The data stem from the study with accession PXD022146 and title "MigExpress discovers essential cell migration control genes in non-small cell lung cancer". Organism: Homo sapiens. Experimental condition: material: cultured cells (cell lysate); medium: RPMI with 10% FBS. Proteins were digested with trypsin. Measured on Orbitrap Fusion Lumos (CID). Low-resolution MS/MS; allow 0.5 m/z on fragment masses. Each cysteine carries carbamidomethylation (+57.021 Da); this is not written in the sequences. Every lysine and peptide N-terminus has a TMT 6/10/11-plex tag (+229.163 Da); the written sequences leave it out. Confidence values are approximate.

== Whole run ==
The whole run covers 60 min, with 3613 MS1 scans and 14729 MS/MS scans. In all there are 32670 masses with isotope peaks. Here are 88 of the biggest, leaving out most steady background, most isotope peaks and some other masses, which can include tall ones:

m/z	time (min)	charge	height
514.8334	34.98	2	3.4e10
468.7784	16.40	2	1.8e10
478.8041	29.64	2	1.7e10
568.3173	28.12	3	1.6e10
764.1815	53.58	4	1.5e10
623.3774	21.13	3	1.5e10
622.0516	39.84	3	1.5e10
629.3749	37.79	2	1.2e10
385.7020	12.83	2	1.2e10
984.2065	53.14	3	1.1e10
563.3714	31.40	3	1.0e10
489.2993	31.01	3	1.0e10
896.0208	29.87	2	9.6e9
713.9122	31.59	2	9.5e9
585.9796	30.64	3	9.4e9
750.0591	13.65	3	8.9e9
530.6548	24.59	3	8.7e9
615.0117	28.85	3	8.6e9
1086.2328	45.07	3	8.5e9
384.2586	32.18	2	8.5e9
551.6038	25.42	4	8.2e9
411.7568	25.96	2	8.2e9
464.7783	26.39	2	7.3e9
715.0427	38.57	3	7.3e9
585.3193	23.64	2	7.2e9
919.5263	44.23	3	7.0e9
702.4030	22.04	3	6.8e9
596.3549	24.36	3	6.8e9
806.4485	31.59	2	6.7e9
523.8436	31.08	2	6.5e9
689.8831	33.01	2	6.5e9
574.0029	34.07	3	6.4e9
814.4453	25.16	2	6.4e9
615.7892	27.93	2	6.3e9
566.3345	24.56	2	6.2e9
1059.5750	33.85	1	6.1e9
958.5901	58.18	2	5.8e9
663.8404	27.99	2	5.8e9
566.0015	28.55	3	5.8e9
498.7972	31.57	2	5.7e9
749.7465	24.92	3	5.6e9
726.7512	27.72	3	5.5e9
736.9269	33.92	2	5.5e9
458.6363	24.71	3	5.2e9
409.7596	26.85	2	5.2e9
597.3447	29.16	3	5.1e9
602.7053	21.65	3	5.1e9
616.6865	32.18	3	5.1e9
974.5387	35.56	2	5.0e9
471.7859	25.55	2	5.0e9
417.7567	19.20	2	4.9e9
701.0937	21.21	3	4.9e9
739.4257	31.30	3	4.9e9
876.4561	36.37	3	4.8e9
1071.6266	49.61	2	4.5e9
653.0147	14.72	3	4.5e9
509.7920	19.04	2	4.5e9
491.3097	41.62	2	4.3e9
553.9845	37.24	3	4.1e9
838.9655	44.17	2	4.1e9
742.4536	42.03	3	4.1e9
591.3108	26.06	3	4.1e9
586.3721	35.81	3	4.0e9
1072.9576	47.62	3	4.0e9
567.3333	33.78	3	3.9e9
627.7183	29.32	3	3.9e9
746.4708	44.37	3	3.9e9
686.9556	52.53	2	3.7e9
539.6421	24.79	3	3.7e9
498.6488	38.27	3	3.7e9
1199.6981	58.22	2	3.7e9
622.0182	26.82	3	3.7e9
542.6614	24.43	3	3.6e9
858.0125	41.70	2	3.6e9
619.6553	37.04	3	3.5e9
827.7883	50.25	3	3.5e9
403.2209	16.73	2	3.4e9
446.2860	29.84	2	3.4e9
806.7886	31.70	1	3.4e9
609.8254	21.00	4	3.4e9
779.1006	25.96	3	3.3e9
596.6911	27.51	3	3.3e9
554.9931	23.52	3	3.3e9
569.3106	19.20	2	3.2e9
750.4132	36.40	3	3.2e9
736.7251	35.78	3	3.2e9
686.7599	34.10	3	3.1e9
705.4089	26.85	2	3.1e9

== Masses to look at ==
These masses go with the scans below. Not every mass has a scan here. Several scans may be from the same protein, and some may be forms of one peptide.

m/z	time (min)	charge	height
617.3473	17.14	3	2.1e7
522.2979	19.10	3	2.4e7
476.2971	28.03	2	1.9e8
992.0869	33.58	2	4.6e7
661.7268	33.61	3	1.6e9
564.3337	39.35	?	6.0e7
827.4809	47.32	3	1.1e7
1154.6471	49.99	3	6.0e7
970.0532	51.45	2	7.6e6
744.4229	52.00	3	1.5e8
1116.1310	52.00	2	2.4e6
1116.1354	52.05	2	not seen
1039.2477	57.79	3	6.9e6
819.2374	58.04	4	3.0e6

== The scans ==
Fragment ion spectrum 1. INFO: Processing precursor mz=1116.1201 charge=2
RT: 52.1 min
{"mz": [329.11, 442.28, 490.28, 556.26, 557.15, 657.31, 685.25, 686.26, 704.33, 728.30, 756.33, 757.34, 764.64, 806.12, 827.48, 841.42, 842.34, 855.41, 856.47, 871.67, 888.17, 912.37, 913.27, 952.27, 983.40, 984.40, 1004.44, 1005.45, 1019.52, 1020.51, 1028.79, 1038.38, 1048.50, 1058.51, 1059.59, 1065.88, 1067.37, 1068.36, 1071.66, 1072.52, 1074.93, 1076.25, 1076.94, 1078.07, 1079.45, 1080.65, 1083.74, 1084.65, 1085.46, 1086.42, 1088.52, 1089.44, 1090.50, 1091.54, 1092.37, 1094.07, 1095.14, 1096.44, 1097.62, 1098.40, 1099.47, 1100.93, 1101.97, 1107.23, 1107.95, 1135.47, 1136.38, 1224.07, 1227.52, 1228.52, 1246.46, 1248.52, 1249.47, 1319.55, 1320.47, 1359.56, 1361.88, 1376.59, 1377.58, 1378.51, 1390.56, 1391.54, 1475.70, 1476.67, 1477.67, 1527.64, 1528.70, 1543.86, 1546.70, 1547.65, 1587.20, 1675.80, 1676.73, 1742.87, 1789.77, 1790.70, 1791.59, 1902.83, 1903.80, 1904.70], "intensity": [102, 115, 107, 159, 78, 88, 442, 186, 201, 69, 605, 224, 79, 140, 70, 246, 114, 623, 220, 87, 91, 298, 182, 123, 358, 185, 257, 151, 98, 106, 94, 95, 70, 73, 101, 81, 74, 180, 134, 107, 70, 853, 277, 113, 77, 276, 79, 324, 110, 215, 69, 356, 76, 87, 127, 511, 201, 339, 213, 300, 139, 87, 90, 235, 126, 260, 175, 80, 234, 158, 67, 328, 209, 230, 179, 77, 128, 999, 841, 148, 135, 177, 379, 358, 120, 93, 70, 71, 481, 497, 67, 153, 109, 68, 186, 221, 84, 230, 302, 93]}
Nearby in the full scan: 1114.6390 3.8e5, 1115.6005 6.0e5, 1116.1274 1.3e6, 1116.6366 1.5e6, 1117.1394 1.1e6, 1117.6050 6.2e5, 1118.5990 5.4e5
Leading candidate: VLNEAVGALMYHTITLTR 90%
Labelled peaks: 329.11: b1+ | 442.28: b2+ | 490.28: y4+ | 556.26: b3+ | 557.15: b3+ iso1 | 657.31: a4+ | 685.25: b4+ | 704.33: y6+ | 728.30: a5+ | 756.33: b5+ | 757.34: b5+ iso1 | 827.48: a6+ | 841.42: y7+ | 842.34: y7+ iso1 | 855.41: b6+ | 856.47: b6+ iso1 | 912.37: b7+ | 913.27: b7+ iso1 | 983.40: b8+ | 984.40: b8+ iso1 | 1004.44: y8+ | 1005.45: y8+ iso1 | 1079.45: b9-NH3+ | 1096.44: b9+ | 1097.62: b9+ iso1 | 1107.23: precursor-H2O++ | 1135.47: y9+ | 1136.38: y9+ iso1 | 1227.52: b10+ | 1228.52: b10+ iso1 | 1248.52: y10+ | 1249.47: y10+ iso1 | 1319.55: y11+ | 1320.47: y11+ iso1 | 1359.56: y12-NH3+ | 1376.59: y12+ | 1377.58: y12+ iso1 | 1390.56: b11+ | 1475.70: y13+ | 1476.67: y13+ iso1 | 1527.64: b12+ | 1546.70: y14+ | 1547.65: y14+ iso1 | 1675.80: y15+ | 1676.73: y15+ iso1 | 1789.77: y16+ | 1790.70: y16+ iso1 | 1902.83: y17+ | 1903.80: y17+ iso1

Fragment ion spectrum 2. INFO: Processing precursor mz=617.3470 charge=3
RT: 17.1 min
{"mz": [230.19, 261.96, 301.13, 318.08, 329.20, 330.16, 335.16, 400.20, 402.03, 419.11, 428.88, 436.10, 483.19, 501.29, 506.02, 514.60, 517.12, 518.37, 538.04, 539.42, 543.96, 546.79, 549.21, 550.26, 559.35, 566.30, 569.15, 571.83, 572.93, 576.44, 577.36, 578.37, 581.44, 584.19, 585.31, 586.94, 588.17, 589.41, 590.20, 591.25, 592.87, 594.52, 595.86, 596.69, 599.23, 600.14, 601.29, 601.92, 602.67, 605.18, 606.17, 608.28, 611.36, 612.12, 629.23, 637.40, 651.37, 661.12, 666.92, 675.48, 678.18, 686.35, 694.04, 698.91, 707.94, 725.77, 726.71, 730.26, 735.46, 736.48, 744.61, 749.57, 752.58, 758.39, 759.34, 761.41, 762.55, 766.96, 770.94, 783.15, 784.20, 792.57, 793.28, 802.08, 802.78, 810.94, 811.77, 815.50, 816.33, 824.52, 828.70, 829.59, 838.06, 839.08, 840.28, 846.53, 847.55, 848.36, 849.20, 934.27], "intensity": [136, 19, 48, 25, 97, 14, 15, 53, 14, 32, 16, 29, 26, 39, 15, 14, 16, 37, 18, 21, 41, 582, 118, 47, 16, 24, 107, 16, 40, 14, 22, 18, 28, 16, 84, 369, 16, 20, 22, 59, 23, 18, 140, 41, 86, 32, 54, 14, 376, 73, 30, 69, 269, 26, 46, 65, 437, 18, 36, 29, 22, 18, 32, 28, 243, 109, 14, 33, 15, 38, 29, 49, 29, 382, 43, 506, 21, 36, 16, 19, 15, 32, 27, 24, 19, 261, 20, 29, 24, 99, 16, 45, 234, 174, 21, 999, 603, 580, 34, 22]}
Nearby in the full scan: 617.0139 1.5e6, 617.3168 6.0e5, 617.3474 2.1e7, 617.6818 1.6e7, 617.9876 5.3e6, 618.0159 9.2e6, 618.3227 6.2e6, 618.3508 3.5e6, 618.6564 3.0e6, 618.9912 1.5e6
Leading candidate: VATQEGKEITCR 99%
Labelled peaks: 329.20: b1+ | 400.20: b2+ | 436.10: y3+ | 501.29: b3+ | 518.37: y6++ | 546.79: y7++ | 549.21: y4+ | 550.26: y4+ iso1 | 586.94: b7++ | 629.23: b4+ | 651.37: b8++ | 678.18: y5+ | 707.94: b9++ | 725.77: y10++ | 758.39: b5+ or b10++ | 761.41: y11++ | 815.50: b6+

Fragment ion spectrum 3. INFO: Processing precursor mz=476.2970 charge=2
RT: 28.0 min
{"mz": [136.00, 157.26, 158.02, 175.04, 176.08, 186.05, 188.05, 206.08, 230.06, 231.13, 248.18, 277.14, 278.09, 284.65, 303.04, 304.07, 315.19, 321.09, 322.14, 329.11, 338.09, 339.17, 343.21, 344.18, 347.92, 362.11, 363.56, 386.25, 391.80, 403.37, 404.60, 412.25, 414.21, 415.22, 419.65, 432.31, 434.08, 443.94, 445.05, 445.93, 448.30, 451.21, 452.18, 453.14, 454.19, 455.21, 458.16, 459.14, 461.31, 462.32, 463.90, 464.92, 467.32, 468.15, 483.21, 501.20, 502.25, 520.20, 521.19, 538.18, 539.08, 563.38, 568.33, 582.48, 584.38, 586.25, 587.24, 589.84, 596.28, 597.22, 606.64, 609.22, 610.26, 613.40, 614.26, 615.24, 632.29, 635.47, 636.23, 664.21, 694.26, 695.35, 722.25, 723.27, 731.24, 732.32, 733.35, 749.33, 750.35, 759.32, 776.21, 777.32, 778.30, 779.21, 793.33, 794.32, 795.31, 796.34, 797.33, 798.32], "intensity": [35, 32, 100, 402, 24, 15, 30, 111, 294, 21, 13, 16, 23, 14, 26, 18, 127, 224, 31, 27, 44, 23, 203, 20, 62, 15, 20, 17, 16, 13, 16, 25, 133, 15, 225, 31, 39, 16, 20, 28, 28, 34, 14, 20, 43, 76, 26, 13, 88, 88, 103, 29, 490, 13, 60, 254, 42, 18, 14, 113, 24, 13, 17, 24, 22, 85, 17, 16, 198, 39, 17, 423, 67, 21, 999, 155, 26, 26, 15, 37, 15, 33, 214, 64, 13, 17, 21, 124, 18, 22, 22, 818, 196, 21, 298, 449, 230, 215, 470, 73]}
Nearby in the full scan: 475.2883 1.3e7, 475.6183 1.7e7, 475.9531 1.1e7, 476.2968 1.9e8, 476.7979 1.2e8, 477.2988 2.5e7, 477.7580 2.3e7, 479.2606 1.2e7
Leading candidate: not identified

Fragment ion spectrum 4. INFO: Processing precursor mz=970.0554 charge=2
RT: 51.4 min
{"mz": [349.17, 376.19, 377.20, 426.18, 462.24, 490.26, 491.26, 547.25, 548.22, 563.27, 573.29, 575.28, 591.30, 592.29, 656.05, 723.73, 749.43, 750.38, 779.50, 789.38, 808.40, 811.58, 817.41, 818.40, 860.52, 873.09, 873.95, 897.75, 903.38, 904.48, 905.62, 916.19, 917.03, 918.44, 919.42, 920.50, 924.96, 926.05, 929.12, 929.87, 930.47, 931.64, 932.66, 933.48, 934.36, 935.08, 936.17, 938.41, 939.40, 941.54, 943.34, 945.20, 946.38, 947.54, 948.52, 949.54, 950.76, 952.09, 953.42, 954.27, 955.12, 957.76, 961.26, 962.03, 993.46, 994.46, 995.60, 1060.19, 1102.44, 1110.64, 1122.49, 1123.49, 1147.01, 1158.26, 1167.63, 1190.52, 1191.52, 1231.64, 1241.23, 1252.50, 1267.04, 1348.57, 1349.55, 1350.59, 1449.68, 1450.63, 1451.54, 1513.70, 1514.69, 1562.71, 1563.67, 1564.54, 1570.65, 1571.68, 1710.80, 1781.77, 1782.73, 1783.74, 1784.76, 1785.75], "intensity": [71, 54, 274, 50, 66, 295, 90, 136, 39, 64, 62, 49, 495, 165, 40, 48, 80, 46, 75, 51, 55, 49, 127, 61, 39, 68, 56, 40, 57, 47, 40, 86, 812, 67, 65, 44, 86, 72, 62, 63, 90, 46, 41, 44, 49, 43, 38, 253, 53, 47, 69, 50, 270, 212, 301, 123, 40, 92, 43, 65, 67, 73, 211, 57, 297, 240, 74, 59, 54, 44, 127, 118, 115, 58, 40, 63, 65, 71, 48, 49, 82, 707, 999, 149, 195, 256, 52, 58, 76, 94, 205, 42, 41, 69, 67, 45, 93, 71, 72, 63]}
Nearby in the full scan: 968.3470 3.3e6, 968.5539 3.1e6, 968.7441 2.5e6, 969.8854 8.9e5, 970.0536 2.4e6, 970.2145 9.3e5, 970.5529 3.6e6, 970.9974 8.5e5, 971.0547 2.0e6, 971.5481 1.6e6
Leading candidate: FLTPEEPFPLLGPPR 99%
Labelled peaks: 349.17: a1+ | 377.20: b1+ | 426.18: y4+ | 462.24: a2+ | 490.26: b2+ | 491.26: b2+ iso1 | 563.27: a3+ | 573.29: b3-H2O+ | 591.30: b3+ | 592.29: b3+ iso1 | 749.43: y7+ | 750.38: y7+ iso1 | 789.38: a5+ | 817.41: b5+ | 818.40: b5+ iso1 | 918.44: a6+ | 946.38: b6+ | 961.26: precursor-H2O++ | 993.46: y9+ | 994.46: y9+ iso1 | 1122.49: y10+ | 1190.52: b8+ | 1348.57: y12+ | 1449.68: y13+ | 1513.70: b11+ | 1562.71: y14+ | 1570.65: b12+

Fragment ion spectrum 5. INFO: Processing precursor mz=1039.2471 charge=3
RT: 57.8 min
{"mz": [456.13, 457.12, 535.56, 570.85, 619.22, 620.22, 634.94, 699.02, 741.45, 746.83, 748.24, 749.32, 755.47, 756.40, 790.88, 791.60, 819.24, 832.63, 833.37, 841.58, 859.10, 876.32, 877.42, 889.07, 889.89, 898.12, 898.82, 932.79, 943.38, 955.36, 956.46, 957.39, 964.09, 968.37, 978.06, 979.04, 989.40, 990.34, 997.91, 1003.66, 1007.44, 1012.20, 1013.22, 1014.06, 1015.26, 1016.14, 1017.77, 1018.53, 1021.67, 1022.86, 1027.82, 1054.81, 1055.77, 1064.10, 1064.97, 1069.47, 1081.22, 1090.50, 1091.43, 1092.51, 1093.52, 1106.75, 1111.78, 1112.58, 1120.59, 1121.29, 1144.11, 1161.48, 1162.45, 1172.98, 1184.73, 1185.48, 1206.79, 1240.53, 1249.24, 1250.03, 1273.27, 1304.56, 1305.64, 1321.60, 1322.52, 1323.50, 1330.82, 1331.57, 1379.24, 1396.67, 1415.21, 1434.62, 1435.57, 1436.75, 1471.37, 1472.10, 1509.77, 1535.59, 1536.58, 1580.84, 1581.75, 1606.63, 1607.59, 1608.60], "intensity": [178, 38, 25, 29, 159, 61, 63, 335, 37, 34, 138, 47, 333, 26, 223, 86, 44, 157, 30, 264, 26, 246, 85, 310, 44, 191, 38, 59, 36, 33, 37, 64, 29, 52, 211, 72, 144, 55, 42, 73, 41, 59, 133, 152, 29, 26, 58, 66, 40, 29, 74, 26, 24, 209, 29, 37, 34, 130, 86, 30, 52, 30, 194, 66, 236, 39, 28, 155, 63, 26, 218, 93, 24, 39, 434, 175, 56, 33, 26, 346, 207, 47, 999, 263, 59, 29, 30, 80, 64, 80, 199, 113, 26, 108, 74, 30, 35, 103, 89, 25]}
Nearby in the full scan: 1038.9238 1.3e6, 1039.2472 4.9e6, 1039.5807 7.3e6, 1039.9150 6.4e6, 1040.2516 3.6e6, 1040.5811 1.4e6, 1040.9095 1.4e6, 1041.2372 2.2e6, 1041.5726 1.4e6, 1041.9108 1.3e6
Leading candidate: TRQLEVLAQQIATLCATLQEYPAIR 99%
Labelled peaks: 456.13: y4+ | 457.12: y4+ iso1 | 619.22: y5+ | 620.22: y5+ iso1 | 699.02: b10++ | 748.24: y6+ | 749.32: y6+ iso1 | 755.47: b11++ | 790.88: b12++ | 841.58: b13++ | 876.32: y7+ | 877.42: y7+ iso1 | 889.07: b14-H2O++ | 898.12: b14++ | 956.46: b6+ | 978.06: b15++ | 989.40: y8+ | 990.34: y8+ iso1 | 1014.06: b16++ | 1064.10: b17++ | 1069.47: b7+ | 1090.50: y9+ | 1091.43: y9+ iso1 | 1120.59: b18++ | 1161.48: y10+ | 1162.45: y10+ iso1 | 1184.73: b19++ | 1249.24: b20++ | 1321.60: y11+ | 1322.52: y11+ iso1 | 1330.82: b21++ | 1379.24: b22++ | 1396.67: b10+ | 1434.62: y12+ | 1435.57: y12+ iso1 | 1471.37: b24++ | 1509.77: b11+ | 1535.59: y13+ | 1536.58: y13+ iso1 | 1580.84: b12+ | 1581.75: b12+ iso1 | 1606.63: y14+ | 1607.59: y14+ iso1

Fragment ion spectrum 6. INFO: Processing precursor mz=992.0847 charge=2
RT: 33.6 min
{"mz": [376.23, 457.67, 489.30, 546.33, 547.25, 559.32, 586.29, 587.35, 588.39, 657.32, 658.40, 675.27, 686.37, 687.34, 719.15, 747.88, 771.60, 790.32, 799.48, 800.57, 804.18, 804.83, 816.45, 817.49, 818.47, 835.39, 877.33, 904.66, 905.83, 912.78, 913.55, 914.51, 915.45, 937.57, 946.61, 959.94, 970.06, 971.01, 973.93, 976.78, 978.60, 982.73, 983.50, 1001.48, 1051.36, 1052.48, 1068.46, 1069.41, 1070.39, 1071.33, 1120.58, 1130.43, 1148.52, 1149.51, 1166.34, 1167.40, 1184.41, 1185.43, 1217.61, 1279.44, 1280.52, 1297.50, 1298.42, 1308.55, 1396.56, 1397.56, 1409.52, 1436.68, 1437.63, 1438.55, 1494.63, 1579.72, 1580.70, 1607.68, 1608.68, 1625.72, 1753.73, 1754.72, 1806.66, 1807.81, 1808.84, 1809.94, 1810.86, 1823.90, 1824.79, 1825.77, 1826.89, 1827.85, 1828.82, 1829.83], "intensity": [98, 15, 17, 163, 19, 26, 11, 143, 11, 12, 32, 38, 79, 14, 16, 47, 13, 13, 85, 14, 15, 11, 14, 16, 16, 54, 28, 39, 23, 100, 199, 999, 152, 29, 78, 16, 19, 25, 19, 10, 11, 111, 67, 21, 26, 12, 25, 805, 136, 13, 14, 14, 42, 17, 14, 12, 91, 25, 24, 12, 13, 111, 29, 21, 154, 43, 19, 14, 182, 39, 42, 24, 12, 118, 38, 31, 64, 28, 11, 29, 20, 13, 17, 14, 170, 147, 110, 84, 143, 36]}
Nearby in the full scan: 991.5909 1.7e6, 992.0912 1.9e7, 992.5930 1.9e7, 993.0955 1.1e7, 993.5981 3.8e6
Leading candidate: KVLDSFCEGLK 99%
Labelled peaks: 376.23: y1+ | 546.33: y3+ | 547.25: y3+ iso1 | 559.32: a1+ | 587.35: b1+ | 588.39: b1+ iso1 | 658.40: a2+ | 675.27: y4+ | 686.37: b2+ | 687.34: b2+ iso1 | 747.88: b9++ | 799.48: b3+ | 800.57: b3+ iso1 | 835.39: y5+ | 914.51: b4+ | 915.45: b4+ iso1 | 982.73: precursor-H2O++ | 1001.48: b5+ | 1051.36: y7-H2O+ | 1069.41: y7+ | 1070.39: y7+ iso1 | 1148.52: b6+ | 1149.51: b6+ iso1 | 1184.41: y8+ | 1185.43: y8+ iso1 | 1297.50: y9+ | 1298.42: y9+ iso1 | 1308.55: b7+ | 1396.56: y10+ | 1397.56: y10+ iso1 | 1437.63: b8+ | 1438.55: b8+ iso1 | 1494.63: b9+ | 1579.72: a10+ | 1607.68: b10+ | 1608.68: b10+ iso1

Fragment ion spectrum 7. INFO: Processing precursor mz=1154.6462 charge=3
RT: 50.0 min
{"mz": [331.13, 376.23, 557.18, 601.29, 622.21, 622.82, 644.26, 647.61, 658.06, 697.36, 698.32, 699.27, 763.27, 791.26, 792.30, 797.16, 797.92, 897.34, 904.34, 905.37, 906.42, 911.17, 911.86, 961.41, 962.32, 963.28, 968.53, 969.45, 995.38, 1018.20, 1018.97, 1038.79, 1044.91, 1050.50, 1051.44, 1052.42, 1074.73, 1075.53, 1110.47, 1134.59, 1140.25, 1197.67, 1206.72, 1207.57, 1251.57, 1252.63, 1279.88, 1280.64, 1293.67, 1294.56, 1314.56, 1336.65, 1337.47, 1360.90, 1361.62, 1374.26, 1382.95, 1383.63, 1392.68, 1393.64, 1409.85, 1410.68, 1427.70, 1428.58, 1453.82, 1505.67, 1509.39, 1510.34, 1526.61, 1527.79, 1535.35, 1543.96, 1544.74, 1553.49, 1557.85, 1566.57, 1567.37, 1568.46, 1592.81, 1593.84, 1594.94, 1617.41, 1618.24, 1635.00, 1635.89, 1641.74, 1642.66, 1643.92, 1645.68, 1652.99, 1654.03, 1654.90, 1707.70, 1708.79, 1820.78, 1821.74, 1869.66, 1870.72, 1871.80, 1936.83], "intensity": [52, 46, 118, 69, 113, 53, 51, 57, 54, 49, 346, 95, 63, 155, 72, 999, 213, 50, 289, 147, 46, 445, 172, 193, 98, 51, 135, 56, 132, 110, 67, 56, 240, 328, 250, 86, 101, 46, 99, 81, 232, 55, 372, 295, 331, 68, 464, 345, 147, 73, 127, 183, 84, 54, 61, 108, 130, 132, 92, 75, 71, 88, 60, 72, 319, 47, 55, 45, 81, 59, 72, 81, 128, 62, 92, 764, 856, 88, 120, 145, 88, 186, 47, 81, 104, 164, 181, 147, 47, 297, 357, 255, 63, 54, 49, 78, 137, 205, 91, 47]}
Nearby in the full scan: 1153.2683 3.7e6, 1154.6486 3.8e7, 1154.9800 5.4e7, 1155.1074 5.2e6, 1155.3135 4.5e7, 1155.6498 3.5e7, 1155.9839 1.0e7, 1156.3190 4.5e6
Leading candidate: TPESFLGPNAALVDLDSLVSRPGPTPPGAK 99%
Labelled peaks: 331.13: b1+ | 376.23: y1+ | 557.18: b3+ | 601.29: y4+ | 622.21: b10++ | 644.26: b4+ | 698.32: y5+ | 699.27: y5+ iso1 | 791.26: b5+ | 792.30: b5+ iso1 | 797.16: y14++ | 904.34: b6+ | 905.37: b6+ iso1 | 911.17: y16++ | 961.41: b7+ | 962.32: b7+ iso1 | 968.53: y17++ | 1018.20: y18++ | 1050.50: y9+ | 1051.44: y9+ iso1 | 1074.73: y19++ | 1110.47: y20++ | 1197.67: b21-H2O++ | 1206.72: y10+ or b21++ | 1251.57: y23++ | 1279.88: y24++ | 1293.67: y11+ | 1294.56: y11+ iso1 | 1314.56: b11+ | 1336.65: y25++ | 1382.95: b25++ | 1392.68: y12+ | 1393.64: y12+ iso1 | 1409.85: y26++ | 1410.68: b12-NH3+ | 1427.70: b12+ | 1505.67: y13+ | 1526.61: b13+ | 1527.79: b13+ iso1 | 1543.96: b29++ | 1566.57: y29++ | 1592.81: y14+ | 1593.84: y14+ iso1 | 1641.74: b14+ | 1642.66: b14+ iso1

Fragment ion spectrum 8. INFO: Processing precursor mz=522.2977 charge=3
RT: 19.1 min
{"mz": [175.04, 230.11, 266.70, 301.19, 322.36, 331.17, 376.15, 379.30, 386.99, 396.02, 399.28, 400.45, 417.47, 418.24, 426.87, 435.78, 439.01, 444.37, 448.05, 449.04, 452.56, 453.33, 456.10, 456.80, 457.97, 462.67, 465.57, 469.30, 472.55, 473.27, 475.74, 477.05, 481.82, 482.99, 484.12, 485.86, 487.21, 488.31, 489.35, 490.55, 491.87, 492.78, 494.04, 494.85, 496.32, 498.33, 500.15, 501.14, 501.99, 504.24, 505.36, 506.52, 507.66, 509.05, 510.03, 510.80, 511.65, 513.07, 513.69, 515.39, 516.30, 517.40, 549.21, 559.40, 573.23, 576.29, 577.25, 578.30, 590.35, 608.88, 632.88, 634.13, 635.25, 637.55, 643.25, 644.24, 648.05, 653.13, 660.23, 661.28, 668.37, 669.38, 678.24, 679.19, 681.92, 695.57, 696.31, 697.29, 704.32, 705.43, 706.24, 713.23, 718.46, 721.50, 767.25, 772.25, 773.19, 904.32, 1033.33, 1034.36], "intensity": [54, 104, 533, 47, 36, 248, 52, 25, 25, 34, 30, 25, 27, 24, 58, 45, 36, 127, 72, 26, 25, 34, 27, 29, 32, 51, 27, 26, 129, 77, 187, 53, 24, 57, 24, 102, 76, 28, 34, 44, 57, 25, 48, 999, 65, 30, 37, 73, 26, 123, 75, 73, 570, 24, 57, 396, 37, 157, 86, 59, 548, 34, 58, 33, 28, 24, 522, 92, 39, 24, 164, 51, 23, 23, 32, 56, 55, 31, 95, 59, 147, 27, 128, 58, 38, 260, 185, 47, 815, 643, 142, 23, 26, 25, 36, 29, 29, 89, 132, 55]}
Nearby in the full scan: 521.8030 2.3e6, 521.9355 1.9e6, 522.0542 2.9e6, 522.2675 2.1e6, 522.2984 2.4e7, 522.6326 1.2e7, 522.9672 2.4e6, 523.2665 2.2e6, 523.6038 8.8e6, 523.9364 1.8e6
Leading candidate: AFETPEEKR 99%
Labelled peaks: 175.04: y1+ | 266.70: y2++ | 301.19: b1+ | 444.37: y5++ | 485.86: y6-H2O++ | 494.85: y6++ | 516.30: precursor-H2O+++ | 549.21: a3+ | 577.25: b3+ | 578.30: b3+ iso1 | 632.88: y8++ | 660.23: b4-H2O+ | 678.24: b4+ | 679.19: b4+ iso1 | 695.57: b8++ | 904.32: b6+ | 1033.33: b7+ | 1034.36: b7+ iso1

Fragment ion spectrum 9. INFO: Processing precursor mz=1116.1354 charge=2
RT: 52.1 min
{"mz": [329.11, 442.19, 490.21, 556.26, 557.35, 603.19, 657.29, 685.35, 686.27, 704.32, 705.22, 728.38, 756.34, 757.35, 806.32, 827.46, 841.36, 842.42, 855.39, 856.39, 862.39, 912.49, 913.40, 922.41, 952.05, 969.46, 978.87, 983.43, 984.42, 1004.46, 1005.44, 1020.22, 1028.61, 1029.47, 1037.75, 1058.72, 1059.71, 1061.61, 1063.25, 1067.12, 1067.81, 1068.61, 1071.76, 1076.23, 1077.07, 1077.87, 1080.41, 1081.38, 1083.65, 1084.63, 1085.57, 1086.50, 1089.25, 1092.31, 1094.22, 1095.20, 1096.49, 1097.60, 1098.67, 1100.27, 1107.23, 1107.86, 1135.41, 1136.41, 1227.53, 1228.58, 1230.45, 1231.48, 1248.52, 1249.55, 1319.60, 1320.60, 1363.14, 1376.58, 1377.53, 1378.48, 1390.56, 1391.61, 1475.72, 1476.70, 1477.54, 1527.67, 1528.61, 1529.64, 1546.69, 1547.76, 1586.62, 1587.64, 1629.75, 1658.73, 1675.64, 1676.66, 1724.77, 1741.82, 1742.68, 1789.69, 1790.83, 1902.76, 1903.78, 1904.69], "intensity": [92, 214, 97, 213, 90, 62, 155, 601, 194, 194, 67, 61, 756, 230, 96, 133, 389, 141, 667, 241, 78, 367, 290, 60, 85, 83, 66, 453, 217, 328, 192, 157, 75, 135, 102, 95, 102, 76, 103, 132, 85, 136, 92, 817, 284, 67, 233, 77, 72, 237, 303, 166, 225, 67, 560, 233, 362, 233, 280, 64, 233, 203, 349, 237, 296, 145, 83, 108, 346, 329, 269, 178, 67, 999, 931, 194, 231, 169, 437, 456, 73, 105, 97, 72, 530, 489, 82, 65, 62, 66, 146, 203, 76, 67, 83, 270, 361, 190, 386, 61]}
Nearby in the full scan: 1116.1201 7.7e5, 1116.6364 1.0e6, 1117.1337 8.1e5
The same precursor as scan 1 and at about the same time. Shared peaks include that scan's y10+, y11+, y12+, y13+, y14+, y15+, y16+ and y17+.
Leading candidate: VLNEAVGALMYHTITLTR 90%
Labelled peaks: 329.11: b1+ | 442.19: b2+ | 490.21: y4+ | 556.26: b3+ | 557.35: b3+ iso1 | 603.19: y5+ | 657.29: a4+ | 685.35: b4+ | 704.32: y6+ | 705.22: y6+ iso1 | 728.38: a5+ | 756.34: b5+ | 757.35: b5+ iso1 | 827.46: a6+ | 841.36: y7+ | 842.42: y7+ iso1 | 855.39: b6+ | 856.39: b6+ iso1 | 862.39: b14-H2O++ | 912.49: b7+ | 952.05: y17++ | 983.43: b8+ | 984.42: b8+ iso1 | 1004.46: y8+ | 1005.44: y8+ iso1 | 1096.49: b9+ | 1097.60: b9+ iso1 | 1107.23: precursor-H2O++ | 1135.41: y9+ | 1136.41: y9+ iso1 | 1227.53: b10+ | 1228.58: b10+ iso1 | 1231.48: y10-NH3+ | 1248.52: y10+ | 1249.55: y10+ iso1 | 1319.60: y11+ | 1320.60: y11+ iso1 | 1376.58: y12+ | 1377.53: y12+ iso1 | 1390.56: b11+ | 1391.61: b11+ iso1 | 1475.72: y13+ | 1476.70: y13+ iso1 | 1527.67: b12+ | 1528.61: b12+ iso1 | 1546.69: y14+ | 1547.76: y14+ iso1 | 1658.73: y15-NH3+ | 1675.64: y15+ | 1724.77: b14-NH3+ | 1741.82: b14+ | 1742.68: b14+ iso1 | 1789.69: y16+ | 1790.83: y16+ iso1 | 1902.76: y17+

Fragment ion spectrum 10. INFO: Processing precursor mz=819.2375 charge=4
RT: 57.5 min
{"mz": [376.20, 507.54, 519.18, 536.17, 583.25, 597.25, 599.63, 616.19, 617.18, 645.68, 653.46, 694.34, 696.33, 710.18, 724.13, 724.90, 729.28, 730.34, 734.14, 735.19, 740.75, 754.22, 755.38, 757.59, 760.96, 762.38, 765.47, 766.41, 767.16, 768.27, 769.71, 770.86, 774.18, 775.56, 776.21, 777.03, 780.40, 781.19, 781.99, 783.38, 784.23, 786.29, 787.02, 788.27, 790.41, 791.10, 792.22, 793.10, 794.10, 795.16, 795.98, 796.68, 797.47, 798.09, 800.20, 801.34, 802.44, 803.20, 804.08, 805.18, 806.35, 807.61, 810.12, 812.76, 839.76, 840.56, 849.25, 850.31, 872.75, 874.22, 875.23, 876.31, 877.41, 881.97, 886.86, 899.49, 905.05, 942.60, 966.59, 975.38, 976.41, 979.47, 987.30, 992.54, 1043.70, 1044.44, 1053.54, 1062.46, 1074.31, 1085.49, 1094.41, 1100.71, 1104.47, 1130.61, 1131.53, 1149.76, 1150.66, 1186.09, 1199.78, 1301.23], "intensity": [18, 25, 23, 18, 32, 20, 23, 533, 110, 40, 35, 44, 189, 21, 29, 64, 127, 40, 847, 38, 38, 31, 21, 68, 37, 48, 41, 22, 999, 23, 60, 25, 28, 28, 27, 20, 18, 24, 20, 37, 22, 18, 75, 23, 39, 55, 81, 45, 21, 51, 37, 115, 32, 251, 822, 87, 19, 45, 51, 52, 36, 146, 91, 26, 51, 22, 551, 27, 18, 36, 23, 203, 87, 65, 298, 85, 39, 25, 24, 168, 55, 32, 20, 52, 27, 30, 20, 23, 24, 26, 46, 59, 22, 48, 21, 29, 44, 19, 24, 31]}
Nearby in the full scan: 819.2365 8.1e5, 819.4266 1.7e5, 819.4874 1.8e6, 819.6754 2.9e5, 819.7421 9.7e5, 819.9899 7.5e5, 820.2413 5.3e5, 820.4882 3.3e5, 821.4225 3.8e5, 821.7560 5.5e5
Leading candidate: KAQLVVIAHDVDPIELVVFLPALCR 85%
Labelled peaks: 519.18: y4+ | 616.19: y5+ | 617.18: y5+ iso1 | 696.33: b15+++ | 729.28: y6+ | 730.34: y6+ iso1 | 734.14: b16+++ | 767.16: b17+++ or b10++ | 800.20: b18+++ | 849.25: b19+++ | 876.31: y7+ | 877.41: y7+ iso1 | 886.86: b20+++ | 899.49: b4+ | 975.38: y8+ | 976.41: y8+ iso1 | 979.47: b14++

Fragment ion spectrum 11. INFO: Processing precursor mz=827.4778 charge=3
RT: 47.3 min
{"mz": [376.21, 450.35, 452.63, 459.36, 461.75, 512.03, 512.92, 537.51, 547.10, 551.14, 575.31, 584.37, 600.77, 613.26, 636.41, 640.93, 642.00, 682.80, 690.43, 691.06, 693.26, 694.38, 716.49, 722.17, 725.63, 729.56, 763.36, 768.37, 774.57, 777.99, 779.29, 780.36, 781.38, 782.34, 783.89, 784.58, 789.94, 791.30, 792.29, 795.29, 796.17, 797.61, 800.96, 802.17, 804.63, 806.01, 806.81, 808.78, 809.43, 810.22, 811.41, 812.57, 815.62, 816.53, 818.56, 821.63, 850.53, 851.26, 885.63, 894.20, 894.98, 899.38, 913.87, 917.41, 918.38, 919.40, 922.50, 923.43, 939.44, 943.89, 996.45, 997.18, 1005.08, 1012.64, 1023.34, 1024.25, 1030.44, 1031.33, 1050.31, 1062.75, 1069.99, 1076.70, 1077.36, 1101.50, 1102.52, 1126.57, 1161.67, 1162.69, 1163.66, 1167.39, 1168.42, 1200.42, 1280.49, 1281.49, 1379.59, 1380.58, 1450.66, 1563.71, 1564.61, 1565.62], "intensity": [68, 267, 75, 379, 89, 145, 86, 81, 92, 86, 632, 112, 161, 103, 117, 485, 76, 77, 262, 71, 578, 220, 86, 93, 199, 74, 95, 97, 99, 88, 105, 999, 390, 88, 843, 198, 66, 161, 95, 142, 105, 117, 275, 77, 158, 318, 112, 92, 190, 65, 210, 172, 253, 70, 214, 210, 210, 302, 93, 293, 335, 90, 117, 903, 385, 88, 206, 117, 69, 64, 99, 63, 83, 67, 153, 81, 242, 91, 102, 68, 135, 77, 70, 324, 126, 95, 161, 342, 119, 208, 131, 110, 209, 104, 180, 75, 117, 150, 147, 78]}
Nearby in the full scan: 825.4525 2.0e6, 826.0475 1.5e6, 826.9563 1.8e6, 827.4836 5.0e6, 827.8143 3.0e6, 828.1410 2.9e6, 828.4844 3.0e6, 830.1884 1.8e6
Leading candidate: VTYESLTSGIVAIHSGFKL 99%
Labelled peaks: 459.36: y6++ | 575.31: b9-H2O++ | 584.37: b9++ | 600.77: y9++ | 636.41: y3+ | 640.93: b10++ | 690.43: b11++ | 693.26: y4+ | 694.38: y4+ iso1 | 722.17: b4+ | 729.56: y12++ | 763.36: y5-NH3+ | 780.36: y5+ | 781.38: y5+ iso1 | 783.89: b18+++ | 791.30: b5-H2O+ | 792.29: b5-H2O+ iso1 | 809.43: b5+ | 821.63: precursor-H2O+++ | 851.26: b14++ | 894.98: b15++ | 899.38: y6-H2O+ | 913.87: b16-H2O++ | 917.41: y6+ | 918.38: y6+ iso1 | 996.45: b17++ | 1023.34: b7+ | 1024.25: b7+ iso1 | 1030.44: y7+ | 1031.33: y7+ iso1 | 1076.70: y18++ | 1101.50: y8+ | 1102.52: y8+ iso1 | 1167.39: b9+ | 1168.42: b9+ iso1 | 1280.49: b10+ | 1281.49: b10+ iso1 | 1379.59: b11+ | 1380.58: b11+ iso1 | 1450.66: b12+ | 1563.71: b13+ | 1564.61: b13+ iso1

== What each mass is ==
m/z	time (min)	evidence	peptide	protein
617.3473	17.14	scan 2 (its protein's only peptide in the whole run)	VATQEGKEITCR	GGCT (rests on one peptide)
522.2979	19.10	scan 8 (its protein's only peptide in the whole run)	AFETPEEKR	CACTIN (rests on one peptide)
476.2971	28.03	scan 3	unlabelled	-
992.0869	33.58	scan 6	KVLDSFCEGLK	Hemoglobin fetal subunit beta (P02081) of Bos taurus (or a close relative), a contaminant
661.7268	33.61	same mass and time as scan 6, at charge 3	KVLDSFCEGLK	Hemoglobin fetal subunit beta (P02081) of Bos taurus (or a close relative), a contaminant
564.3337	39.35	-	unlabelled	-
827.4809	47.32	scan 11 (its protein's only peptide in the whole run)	VTYESLTSGIVAIHSGFKL	COQ5 (rests on one peptide)
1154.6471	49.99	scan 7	TPESFLGPNAALVDLDSLVSRPGPTPPGAK	EPN1
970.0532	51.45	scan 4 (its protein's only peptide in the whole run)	FLTPEEPFPLLGPPR	FAM199X (rests on one peptide)
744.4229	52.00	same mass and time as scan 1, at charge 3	VLNEAVGALMYHTITLTR	CTBP1
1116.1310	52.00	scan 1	VLNEAVGALMYHTITLTR	CTBP1
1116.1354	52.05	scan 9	VLNEAVGALMYHTITLTR	CTBP1
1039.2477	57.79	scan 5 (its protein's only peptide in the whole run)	TRQLEVLAQQIATLCATLQEYPAIR	STXBP2 (rests on one peptide)
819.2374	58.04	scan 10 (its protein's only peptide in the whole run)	KAQLVVIAHDVDPIELVVFLPALCR	RPL7A (rests on one peptide)